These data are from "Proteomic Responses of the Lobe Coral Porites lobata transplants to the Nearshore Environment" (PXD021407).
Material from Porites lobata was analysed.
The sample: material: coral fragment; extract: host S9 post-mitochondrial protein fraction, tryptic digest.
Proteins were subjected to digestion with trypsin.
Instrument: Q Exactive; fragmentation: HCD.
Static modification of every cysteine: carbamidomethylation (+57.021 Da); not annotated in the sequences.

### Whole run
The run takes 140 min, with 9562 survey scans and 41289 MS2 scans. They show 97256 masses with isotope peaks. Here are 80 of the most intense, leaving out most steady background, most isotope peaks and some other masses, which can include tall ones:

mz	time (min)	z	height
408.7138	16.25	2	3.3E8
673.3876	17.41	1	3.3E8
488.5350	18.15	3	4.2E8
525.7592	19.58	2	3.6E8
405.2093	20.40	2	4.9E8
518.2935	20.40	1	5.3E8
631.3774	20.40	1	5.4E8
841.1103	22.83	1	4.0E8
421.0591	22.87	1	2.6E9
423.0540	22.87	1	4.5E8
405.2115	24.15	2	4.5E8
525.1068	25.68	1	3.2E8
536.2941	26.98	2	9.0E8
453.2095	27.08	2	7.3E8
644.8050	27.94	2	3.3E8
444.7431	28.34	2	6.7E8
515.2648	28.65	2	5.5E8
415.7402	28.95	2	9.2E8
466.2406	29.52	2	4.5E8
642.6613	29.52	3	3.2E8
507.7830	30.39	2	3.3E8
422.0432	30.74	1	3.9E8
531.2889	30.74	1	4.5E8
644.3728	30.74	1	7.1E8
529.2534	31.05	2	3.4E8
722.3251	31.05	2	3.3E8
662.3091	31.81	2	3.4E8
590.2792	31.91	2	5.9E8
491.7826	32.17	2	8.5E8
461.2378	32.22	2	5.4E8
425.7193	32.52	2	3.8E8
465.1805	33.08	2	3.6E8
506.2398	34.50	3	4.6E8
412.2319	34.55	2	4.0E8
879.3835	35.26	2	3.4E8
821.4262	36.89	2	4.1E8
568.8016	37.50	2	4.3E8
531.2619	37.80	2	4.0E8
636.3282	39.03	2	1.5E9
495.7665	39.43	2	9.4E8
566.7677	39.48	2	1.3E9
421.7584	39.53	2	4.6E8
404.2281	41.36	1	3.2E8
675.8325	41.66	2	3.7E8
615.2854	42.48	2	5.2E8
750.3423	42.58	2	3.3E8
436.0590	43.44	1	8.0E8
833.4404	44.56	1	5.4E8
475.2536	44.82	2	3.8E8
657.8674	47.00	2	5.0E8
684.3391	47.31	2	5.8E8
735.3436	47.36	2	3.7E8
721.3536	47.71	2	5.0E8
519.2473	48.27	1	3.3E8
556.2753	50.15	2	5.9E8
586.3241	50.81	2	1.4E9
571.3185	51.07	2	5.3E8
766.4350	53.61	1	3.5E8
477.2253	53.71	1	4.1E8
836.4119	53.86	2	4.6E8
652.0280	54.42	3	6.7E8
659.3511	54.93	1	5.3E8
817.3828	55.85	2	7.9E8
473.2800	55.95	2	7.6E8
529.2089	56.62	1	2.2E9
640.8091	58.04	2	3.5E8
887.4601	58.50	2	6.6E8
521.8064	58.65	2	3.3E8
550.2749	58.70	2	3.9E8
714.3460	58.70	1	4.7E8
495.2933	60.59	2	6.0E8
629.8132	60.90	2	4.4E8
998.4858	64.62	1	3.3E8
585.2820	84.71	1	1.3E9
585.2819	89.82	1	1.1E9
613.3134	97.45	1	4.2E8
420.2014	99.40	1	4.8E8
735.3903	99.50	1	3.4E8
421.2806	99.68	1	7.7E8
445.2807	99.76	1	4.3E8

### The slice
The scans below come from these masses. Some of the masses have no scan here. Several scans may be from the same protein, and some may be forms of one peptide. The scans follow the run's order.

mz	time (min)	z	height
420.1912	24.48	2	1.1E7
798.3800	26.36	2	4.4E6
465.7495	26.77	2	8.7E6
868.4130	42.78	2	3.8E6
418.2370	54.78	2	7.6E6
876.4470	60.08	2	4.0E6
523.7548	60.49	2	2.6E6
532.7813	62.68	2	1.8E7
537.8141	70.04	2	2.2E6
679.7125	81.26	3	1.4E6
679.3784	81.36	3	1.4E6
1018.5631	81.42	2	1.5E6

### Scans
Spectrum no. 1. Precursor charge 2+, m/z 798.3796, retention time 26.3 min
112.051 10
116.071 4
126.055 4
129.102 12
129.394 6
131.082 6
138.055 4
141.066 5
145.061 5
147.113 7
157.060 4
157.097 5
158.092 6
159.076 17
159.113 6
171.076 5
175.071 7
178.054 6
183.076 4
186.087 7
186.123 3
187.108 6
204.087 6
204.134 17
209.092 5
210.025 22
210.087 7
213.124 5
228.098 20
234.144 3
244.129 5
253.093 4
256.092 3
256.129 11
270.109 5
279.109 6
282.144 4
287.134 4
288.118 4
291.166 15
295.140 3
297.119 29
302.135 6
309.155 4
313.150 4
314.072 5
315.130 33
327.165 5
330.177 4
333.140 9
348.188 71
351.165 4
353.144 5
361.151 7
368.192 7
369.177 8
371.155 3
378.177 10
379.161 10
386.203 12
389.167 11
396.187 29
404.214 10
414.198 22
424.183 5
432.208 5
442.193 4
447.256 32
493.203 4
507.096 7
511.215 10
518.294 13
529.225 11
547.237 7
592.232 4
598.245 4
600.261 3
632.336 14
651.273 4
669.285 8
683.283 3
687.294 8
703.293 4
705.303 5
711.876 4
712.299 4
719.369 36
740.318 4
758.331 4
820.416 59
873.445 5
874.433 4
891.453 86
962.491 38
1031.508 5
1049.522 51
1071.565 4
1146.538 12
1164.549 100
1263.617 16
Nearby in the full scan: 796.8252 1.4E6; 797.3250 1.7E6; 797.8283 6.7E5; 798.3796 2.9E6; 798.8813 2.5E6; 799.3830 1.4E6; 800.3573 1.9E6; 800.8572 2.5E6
Annotated peaks:
* 147.113 = y1
* 204.134 = y2
* 291.166 = y3
* 348.188 = y4
* 447.256 = y5
* 518.294 = y6
* 632.336 = y7
* 719.369 = y8
* 820.416 = y9
* 891.453 = y10
* 962.491 = y11
* 1049.522 = y12
* 1164.549 = y13
* 1263.617 = y14
* 159.076 = b2
* 333.140 = b4
* 432.208 = b5
* 547.237 = b6
* 705.303 = b8
* 129.102 = y1-H2O
* 186.123 = y2-H2O
* 187.108 = y2-NH3
* 330.177 = y4-H2O
* 873.445 = y10-H2O
* 874.433 = y10-NH3
* 1031.508 = y12-H2O
* 1146.538 = y13-H2O
* 141.066 = b2-H2O
* 228.098 = b3-H2O
* 315.130 = b4-H2O
* 414.198 = b5-H2O
* 529.225 = b6-H2O
* 687.294 = b8-H2O
* 758.331 = b9-H2O
* 131.082 = a2
* 404.214 = a5
* 145.061 = int GS
* 157.060 = int SS-H2O
* 157.097 = int VG
* 158.092 = int NA-CO
* 175.071 = int SS
* 186.087 = int NA
* 244.129 = int AAT
* 302.135 = int SVD
* 389.167 = int SSVD
Interpretation: GTSSVDSAATSNAVGSGK
Confidence in the match: almost certain
Not ruled out: none close
Source protein: PDZ domain-containing protein (PLOB_00017495, A0ABN8R9U7)

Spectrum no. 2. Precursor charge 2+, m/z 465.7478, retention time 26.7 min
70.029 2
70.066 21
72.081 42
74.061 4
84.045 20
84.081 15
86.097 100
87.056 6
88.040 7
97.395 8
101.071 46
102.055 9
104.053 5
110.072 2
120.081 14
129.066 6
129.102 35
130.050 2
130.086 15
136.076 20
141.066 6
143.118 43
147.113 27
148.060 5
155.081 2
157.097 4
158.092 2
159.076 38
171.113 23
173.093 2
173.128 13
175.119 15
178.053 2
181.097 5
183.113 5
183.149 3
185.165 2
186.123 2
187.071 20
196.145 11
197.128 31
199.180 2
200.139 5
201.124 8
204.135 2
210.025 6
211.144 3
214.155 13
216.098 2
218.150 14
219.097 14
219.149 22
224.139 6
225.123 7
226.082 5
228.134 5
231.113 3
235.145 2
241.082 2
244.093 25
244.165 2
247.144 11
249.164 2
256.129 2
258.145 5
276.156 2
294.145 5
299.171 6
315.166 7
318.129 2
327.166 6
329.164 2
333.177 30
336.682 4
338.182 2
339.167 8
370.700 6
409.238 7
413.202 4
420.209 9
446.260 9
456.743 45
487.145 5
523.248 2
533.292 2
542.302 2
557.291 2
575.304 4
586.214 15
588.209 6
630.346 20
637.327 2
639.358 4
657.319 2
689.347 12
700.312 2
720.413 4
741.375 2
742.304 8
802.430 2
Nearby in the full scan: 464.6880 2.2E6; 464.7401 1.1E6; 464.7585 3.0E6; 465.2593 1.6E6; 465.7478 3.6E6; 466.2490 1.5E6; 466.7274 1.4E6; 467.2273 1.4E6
Annotated peaks:
* 147.113 = y1
* 276.156 = y2
* 333.177 = y3
* 446.260 = y4
* 575.304 = y5
* 689.347 = y6
* 802.430 = y7
* 129.102 = y1-H2O
* 130.086 = y1-NH3
* 258.145 = y2-H2O
* 315.166 = y3-H2O
* 557.291 = y5-H2O
* 224.139 = b2-H2O
* 225.123 = b2-NH3
* 338.182 = b3-H2O
* 339.167 = b3-NH3
* 637.327 = b6-H2O
* 101.071 = a1
* 214.155 = a2
* 456.743 = p-H2O^2
* 84.045 = imm. E-H2O
* 84.081 = imm. K-NH3
* 86.097 = imm. L/I
* 87.056 = imm. N
* 102.055 = imm. E
Interpretation: QLNEIGEK
Confidence in the match: almost certain
Not ruled out: none close
Source protein: Bactericidal permeability-increasing protein (PLOB_00025094, A0ABN8MVX2)

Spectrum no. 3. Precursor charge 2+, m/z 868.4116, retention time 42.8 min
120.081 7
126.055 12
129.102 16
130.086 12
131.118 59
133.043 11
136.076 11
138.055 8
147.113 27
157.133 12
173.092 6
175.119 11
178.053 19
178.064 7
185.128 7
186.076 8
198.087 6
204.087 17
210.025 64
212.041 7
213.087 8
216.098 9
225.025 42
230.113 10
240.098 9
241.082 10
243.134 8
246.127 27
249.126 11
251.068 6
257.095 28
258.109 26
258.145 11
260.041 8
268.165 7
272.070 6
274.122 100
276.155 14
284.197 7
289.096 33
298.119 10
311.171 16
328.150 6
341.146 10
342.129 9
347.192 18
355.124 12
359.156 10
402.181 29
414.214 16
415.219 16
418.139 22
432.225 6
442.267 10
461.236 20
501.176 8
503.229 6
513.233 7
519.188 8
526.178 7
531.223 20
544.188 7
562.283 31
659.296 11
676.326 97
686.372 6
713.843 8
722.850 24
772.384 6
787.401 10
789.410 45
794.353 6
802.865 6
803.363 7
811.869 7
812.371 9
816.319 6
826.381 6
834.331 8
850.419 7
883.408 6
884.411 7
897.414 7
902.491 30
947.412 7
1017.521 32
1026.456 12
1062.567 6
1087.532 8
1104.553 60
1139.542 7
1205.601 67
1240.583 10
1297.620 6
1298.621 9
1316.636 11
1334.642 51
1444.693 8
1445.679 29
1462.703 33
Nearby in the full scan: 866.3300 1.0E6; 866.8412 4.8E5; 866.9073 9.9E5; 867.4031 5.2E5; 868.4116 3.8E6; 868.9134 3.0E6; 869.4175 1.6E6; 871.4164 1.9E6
Annotated peaks:
* 147.113 = y1
* 276.155 = y2
* 347.192 = y3
* 461.236 = y4
* 562.283 = y5
* 676.326 = y6
* 789.410 = y7
* 902.491 = y8
* 1017.521 = y9
* 1104.553 = y10
* 1205.601 = y11
* 1334.642 = y12
* 1462.703 = y13
* 811.869 = y14^2
* 274.122 = b2
* 402.181 = b3
* 531.223 = b4
* 834.331 = b7
* 947.412 = b8
* 129.102 = y1-H2O
* 130.086 = y1-NH3
* 258.145 = y2-H2O
* 659.296 = y6-NH3
* 772.384 = y7-NH3
* 1087.532 = y10-NH3
* 1316.636 = y12-H2O
* 1444.693 = y13-H2O
* 1445.679 = y13-NH3
* 722.850 = y13-H2O^2
* 802.865 = y14-H2O^2
* 803.363 = y14-NH3^2
* 816.319 = b7-H2O
* 246.127 = a2
* 503.229 = a4
* 198.087 = int NT-H2O
* 216.098 = int NT
* 230.113 = int QE-CO
* 240.098 = int QE-H2O
* 258.109 = int QE
* 289.096 = int CQ
* 341.146 = int QET-H2O
* 359.156 = int QET
* 418.139 = int CQE
* 442.267 = int LINT
* 519.188 = int CQET
* 133.043 = imm. C(cam)
* 812.371 = y14^2 iso1
Interpretation: LCQETSDLINTNAEK
Confidence in the match: almost certain
Not ruled out: none close
Source protein: Bactericidal permeability-increasing protein (PLOB_00025094, A0ABN8MVX2)

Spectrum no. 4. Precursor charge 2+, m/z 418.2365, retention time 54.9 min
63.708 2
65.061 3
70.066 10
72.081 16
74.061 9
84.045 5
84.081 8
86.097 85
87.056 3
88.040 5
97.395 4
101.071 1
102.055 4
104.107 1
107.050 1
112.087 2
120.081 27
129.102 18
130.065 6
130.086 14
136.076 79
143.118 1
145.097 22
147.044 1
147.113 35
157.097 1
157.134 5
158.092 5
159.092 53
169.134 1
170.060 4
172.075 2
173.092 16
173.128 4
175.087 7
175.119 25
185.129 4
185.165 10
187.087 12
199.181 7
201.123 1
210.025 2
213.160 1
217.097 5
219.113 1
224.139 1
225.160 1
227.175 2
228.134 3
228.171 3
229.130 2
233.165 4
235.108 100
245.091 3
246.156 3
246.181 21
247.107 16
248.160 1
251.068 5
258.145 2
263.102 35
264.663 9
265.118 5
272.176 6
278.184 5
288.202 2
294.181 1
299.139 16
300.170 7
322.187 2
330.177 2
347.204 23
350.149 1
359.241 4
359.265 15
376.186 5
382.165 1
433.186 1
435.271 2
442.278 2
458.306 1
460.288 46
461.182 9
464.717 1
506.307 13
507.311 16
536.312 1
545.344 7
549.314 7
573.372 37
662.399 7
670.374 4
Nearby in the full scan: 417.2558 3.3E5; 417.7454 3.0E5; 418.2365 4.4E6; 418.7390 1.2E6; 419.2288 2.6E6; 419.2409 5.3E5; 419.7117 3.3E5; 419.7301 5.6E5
Annotated peaks:
* 175.119 = y1
* 246.156 = y2
* 347.204 = y3
* 460.288 = y4
* 573.372 = y5
* 263.102 = b2
* 376.186 = b3
* 158.092 = y1-NH3
* 229.130 = y2-NH3
* 330.177 = y3-NH3
* 442.278 = y4-H2O
* 278.184 = y5-H2O^2
* 245.091 = b2-H2O
* 88.040 = a1
* 235.108 = a2
* 145.097 = int TA-CO
* 173.092 = int TA
* 199.181 = int LL-CO
* 227.175 = int LL
* 74.061 = imm. T
* 86.097 = imm. L/I
* 112.087 = imm. R-NH3
* 120.081 = imm. F
Interpretation: DFLLTAR
Confidence in the match: more likely than not
Not ruled out: none close
Source protein: Large ribosomal subunit protein eL38 (PLOB_00005495, A0ABN8QE59), if the peptide is right

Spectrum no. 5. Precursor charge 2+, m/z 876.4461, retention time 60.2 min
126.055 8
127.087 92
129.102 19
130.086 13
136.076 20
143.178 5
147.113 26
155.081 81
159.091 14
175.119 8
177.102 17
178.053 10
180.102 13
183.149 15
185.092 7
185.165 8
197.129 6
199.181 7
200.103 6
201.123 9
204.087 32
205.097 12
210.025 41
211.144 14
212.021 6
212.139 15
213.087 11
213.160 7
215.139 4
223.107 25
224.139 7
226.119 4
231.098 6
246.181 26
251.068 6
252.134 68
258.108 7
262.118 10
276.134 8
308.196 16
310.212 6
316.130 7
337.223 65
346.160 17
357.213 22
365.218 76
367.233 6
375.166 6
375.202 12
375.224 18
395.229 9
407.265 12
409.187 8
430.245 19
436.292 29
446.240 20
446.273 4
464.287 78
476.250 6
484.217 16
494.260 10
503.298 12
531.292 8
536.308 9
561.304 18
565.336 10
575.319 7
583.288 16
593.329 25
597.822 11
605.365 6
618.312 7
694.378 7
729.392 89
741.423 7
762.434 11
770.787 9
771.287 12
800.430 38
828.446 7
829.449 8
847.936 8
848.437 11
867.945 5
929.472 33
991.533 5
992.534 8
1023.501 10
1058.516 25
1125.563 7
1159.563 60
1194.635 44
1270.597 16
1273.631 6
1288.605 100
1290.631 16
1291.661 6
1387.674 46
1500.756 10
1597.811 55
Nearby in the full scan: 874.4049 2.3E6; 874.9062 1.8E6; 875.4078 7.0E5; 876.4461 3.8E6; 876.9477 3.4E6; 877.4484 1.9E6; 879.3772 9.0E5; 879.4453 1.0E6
Annotated peaks:
* 147.113 = y1
* 246.181 = y2
* 375.224 = y3
* 561.304 = y4
* 729.392 = y6
* 800.430 = y7
* 929.472 = y8
* 1058.516 = y9
* 1159.563 = y10
* 1288.605 = y11
* 1387.674 = y12
* 1500.756 = y13
* 1597.811 = y14
* 847.936 = y15^2
* 155.081 = b2
* 252.134 = b3
* 365.218 = b4
* 464.287 = b5
* 593.329 = b6
* 694.378 = b7
* 1023.501 = b10
* 129.102 = y1-H2O
* 130.086 = y1-NH3
* 357.213 = y3-H2O
* 1270.597 = y11-H2O
* 446.273 = b5-H2O
* 575.319 = b6-H2O
* 127.087 = a2
* 224.139 = a3
* 337.223 = a4
* 436.292 = a5
* 565.336 = a6
* 183.149 = int PL-CO
* 185.165 = int LV-CO
* 211.144 = int PL
* 213.087 = int ET-H2O
* 213.160 = int LV
* 231.098 = int ET
* 308.196 = int PPL
* 310.212 = int PLV
* 316.130 = int WE
* 407.265 = int PPLV
* 484.217 = int PAWE
* 536.308 = int PPLVE
* 583.288 = int PAWEV
* 159.091 = imm. W
* 848.437 = y15^2 iso1
Interpretation: GPPLVETEEAPAWEVK
Confidence in the match: almost certain
Not ruled out: none close
Source protein: PDZ domain-containing protein (PLOB_00017495, A0ABN8R9U7)

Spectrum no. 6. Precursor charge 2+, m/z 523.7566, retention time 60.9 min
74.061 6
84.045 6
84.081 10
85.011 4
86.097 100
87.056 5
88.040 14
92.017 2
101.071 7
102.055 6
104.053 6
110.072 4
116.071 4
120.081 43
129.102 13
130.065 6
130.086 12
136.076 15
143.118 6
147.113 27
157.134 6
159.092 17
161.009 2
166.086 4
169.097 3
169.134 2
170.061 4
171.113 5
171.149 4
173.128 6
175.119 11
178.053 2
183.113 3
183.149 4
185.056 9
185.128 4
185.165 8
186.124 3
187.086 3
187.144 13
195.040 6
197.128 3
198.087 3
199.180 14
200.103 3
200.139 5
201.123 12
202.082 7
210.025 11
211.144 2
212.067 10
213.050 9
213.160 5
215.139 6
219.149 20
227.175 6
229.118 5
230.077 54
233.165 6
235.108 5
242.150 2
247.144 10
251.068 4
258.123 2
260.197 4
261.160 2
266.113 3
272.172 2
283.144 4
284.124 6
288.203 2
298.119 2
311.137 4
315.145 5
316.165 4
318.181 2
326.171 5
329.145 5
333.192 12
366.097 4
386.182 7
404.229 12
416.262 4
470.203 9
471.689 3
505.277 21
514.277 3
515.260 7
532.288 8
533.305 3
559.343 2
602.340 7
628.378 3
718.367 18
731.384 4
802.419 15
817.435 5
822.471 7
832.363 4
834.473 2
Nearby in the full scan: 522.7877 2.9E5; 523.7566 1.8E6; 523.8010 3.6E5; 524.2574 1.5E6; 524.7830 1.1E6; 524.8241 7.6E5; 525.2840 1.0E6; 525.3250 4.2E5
Annotated peaks:
* 147.113 = y1
* 333.192 = y2
* 404.229 = y3
* 532.288 = y4
* 718.367 = y5
* 817.435 = y6
* 230.077 = b2
* 329.145 = b3
* 129.102 = y1-H2O
* 130.086 = y1-NH3
* 316.165 = y2-NH3
* 514.277 = y4-H2O
* 515.260 = y4-NH3
* 212.067 = b2-H2O
* 213.050 = b2-NH3
* 311.137 = b3-H2O
* 88.040 = a1
* 202.082 = a2
* 386.182 = int WQA
* 84.045 = imm. Q-NH3
* 84.081 = imm. K-NH3
* 87.056 = imm. N
* 101.071 = imm. Q
* 159.092 = imm. W
Interpretation: DNVWQAWK
Confidence in the match: almost certain
Not ruled out: none close
Source protein: Cathepsin L (PLOB_00027336, A0ABN8NRH6)

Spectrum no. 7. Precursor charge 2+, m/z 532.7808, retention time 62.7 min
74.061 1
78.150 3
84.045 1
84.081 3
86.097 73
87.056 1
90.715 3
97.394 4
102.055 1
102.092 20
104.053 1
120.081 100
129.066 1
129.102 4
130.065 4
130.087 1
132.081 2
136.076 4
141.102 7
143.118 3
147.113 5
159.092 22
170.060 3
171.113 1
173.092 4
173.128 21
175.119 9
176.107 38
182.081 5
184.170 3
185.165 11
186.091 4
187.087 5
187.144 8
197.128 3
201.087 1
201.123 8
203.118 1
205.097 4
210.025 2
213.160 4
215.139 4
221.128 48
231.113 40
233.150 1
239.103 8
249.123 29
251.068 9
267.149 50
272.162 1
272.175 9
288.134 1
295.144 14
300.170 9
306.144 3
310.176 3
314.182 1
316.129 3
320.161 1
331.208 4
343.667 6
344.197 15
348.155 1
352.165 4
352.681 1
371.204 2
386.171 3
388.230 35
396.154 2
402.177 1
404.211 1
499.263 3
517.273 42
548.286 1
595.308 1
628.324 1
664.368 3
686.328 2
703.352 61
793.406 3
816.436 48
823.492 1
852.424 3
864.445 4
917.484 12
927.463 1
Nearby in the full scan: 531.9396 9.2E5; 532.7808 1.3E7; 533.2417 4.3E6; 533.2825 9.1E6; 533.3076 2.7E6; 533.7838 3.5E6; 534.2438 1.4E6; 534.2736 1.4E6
Annotated peaks:
* 175.119 = y1
* 331.208 = y3
* 388.230 = y4
* 517.273 = y5
* 703.352 = y6
* 816.436 = y7
* 917.484 = y8
* 249.123 = b2
* 548.286 = b4
* 314.182 = y3-NH3
* 371.204 = y4-NH3
* 499.263 = y5-H2O
* 686.328 = y6-NH3
* 343.667 = y6-NH3^2
* 231.113 = b2-H2O
* 344.197 = b3-H2O
* 221.128 = a2
* 187.144 = int TL-CO
* 197.128 = int TL-H2O
* 215.139 = int TL
* 272.175 = int LW-CO
* 288.134 = int WE-CO
* 300.170 = int LW
* 316.129 = int WE
* 74.061 = imm. T
* 84.045 = imm. E-H2O
* 86.097 = imm. L/I
* 102.055 = imm. E
* 120.081 = imm. F
* 159.092 = imm. W
Interpretation: FTLWEGGVR
Confidence in the match: almost certain
Not ruled out: none close
Source protein: Sulfatase N-terminal domain-containing protein (PLOB_00044430, A0ABN8PMJ8)

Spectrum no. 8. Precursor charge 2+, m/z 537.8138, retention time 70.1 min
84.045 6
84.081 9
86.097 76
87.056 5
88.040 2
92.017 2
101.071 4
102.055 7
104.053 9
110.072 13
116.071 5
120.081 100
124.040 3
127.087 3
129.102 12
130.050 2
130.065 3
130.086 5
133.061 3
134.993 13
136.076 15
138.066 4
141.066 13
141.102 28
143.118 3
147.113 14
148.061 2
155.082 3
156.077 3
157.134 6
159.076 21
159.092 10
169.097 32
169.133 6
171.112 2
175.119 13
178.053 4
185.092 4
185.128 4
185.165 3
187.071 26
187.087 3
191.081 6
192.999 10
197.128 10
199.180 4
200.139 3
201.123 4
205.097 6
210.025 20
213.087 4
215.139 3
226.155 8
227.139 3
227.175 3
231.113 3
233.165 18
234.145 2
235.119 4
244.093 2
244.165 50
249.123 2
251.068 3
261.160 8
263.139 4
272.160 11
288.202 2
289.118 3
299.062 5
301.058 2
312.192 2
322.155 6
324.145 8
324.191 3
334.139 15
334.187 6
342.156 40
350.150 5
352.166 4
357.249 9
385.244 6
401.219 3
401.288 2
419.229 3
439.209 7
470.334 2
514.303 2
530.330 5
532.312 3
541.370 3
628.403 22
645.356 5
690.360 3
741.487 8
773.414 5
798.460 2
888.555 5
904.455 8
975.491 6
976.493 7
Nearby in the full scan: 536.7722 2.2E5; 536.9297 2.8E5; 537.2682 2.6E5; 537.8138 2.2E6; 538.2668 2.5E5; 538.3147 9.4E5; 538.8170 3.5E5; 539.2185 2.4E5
Annotated peaks:
* 147.113 = y1
* 244.165 = y2
* 357.249 = y3
* 470.334 = y4
* 541.370 = y5
* 628.403 = y6
* 741.487 = y7
* 888.555 = y8
* 187.071 = b2
* 334.139 = b3
* 129.102 = y1-H2O
* 130.086 = y1-NH3
* 226.155 = y2-H2O
* 227.139 = y2-NH3
* 159.076 = a2
* 272.160 = int LSA
* 385.244 = int LSAI
* 419.229 = int FLSA
* 84.045 = imm. E-H2O
* 84.081 = imm. K-NH3
* 86.097 = imm. L/I
* 102.055 = imm. E
* 120.081 = imm. F
Interpretation: GEFLSAIIPK
Confidence in the match: almost certain
Not ruled out: none close
Source protein: Bactericidal permeability-increasing protein (PLOB_00025094, A0ABN8MVX2)

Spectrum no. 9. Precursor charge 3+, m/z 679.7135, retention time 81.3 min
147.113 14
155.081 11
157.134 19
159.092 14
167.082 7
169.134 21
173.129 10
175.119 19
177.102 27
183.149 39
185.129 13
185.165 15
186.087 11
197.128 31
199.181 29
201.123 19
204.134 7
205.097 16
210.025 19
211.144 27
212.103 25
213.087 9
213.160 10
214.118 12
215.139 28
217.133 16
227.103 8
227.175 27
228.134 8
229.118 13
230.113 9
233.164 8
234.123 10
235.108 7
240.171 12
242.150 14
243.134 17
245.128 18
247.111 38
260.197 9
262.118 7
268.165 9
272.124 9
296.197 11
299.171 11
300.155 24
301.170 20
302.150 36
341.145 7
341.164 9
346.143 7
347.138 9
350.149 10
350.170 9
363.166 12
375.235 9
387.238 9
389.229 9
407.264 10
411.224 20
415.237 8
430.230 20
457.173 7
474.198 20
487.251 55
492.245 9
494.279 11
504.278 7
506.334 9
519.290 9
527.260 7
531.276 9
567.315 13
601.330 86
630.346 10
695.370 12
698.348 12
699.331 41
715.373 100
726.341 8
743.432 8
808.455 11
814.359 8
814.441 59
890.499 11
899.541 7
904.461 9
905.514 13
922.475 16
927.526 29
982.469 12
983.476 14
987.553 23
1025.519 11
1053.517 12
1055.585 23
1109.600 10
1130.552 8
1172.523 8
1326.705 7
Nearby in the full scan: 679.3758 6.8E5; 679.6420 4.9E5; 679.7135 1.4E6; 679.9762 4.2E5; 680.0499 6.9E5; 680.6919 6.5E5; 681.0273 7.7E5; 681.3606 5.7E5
Annotated peaks:
* 175.119 = y1
* 375.235 = y3
* 504.278 = y4
* 601.330 = y5
* 301.170 = y5^2
* 715.373 = y6
* 814.441 = y7
* 927.526 = y8
* 1055.585 = y9
* 1326.705 = y12
* 205.097 = b2
* 302.150 = b3
* 415.237 = b4
* 1109.600 = b11
* 487.251 = y4-NH3
* 698.348 = y6-NH3
* 519.290 = y9-H2O^2
* 494.279 = b5-H2O
* 177.102 = a2
* 387.238 = a4
* 272.124 = int VDG
* 296.197 = int PVV
* 341.145 = int NPE
* 407.264 = int PLPV
* 411.224 = int PVVD
* 506.334 = int PLPVV
* 567.315 = int PVVDGV
Interpretation: GFPLPVVDGVQLVNPEVTR at M+1
Confidence in the match: almost certain
Not ruled out: none close
Source protein: Bactericidal permeability-increasing protein (PLOB_00025094, A0ABN8MVX2)

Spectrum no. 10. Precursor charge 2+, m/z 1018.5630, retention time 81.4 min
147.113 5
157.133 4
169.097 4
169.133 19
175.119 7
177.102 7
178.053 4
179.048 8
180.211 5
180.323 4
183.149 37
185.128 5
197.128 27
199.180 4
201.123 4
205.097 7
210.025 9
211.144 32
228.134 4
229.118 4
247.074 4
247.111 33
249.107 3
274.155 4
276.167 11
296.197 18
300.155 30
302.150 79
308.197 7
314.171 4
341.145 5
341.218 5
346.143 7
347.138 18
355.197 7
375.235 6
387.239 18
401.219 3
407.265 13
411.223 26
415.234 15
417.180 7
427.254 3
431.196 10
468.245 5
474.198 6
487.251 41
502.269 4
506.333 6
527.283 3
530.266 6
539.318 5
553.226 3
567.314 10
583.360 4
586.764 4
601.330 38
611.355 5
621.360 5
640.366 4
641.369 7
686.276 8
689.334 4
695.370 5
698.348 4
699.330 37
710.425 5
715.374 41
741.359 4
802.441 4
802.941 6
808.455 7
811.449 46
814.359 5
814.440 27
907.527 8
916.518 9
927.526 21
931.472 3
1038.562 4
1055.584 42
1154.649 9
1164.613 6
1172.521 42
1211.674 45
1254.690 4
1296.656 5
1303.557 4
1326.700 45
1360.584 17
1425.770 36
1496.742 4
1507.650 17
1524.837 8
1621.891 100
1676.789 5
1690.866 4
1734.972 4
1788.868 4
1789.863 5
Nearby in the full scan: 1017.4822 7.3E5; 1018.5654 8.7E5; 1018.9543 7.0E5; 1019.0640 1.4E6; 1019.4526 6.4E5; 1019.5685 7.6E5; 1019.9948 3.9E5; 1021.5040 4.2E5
Annotated peaks:
* 175.119 = y1
* 276.167 = y2
* 375.235 = y3
* 601.330 = y5
* 715.374 = y6
* 814.440 = y7
* 927.526 = y8
* 1055.584 = y9
* 1154.649 = y10
* 1211.674 = y11
* 1326.700 = y12
* 1425.770 = y13
* 1524.837 = y14
* 1621.891 = y15
* 811.449 = y15^2
* 1734.972 = y16
* 916.518 = y17^2
* 205.097 = b2
* 302.150 = b3
* 415.234 = b4
* 611.355 = b6
* 710.425 = b7
* 487.251 = y4-NH3
* 698.348 = y6-NH3
* 1038.562 = y9-NH3
* 802.441 = y15-H2O^2
* 802.941 = y15-NH3^2
* 177.102 = a2
* 274.155 = a3
* 387.239 = a4
* 583.360 = a6
* 169.133 = int PV-CO
* 183.149 = int PL-CO
* 197.128 = int PV
* 201.123 = int VT
* 211.144 = int PL
* 228.134 = int VQ
* 229.118 = int EV
* 296.197 = int PVV
* 308.197 = int PLP
* 314.171 = int VVD
* 341.145 = int NPE
* 341.218 = int VQL
* 407.265 = int PLPV
* 411.223 = int PVVD
* 468.245 = int PVVDG
* 506.333 = int PLPVV
* 567.314 = int PVVDGV
* 621.360 = int PLPVVD
Interpretation: GFPLPVVDGVQLVNPEVTR
Confidence in the match: almost certain
Not ruled out: none close
Source protein: Bactericidal permeability-increasing protein (PLOB_00025094, A0ABN8MVX2)
Further peaks fit a co-eluting peptide: ALDMVFGMPNFDPDPNEK, charge 2, m/z 1018.96; its peaks: y1 147.113, b2 185.128, b3 300.155, b4 431.196, b5 530.266, y6 699.330, y7 814.359, y10 1172.521, y11 1303.557, y12 1360.584, y13 1507.650

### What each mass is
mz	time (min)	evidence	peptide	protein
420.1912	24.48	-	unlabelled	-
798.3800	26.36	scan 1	GTSSVDSAATSNAVGSGK	PDZ domain-containing protein (A0ABN8R9U7)
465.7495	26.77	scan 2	QLNEIGEK	Bactericidal permeability-increasing protein (A0ABN8MVX2)
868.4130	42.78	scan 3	LCQETSDLINTNAEK	Bactericidal permeability-increasing protein (A0ABN8MVX2)
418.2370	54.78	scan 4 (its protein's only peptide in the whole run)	DFLLTAR (uncertain)	Large ribosomal subunit protein eL38 (A0ABN8QE59), if the peptide is right (rests on one peptide)
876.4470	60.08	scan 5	GPPLVETEEAPAWEVK	PDZ domain-containing protein (A0ABN8R9U7)
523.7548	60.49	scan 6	DNVWQAWK	Cathepsin L (A0ABN8NRH6)
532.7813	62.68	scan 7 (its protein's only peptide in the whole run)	FTLWEGGVR	Sulfatase N-terminal domain-containing protein (A0ABN8PMJ8) (rests on one peptide)
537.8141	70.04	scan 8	GEFLSAIIPK	Bactericidal permeability-increasing protein (A0ABN8MVX2)
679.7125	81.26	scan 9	GFPLPVVDGVQLVNPEVTR at M+1	Bactericidal permeability-increasing protein (A0ABN8MVX2)
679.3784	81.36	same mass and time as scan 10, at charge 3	GFPLPVVDGVQLVNPEVTR	Bactericidal permeability-increasing protein (A0ABN8MVX2)
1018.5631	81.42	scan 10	GFPLPVVDGVQLVNPEVTR	Bactericidal permeability-increasing protein (A0ABN8MVX2)

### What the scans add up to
- Scans 1 and 5: 2 peptides of PDZ domain-containing protein (PLOB_00017495, A0ABN8R9U7). These scans cover residues 260-277 and 286-301 of its 370 residues.
- Scans 2, 3, 8, 9 and 10: 4 peptides of Bactericidal permeability-increasing protein (PLOB_00025094, A0ABN8MVX2). These scans cover residues 155-169, 207-216 and 399-425 of its 459 residues.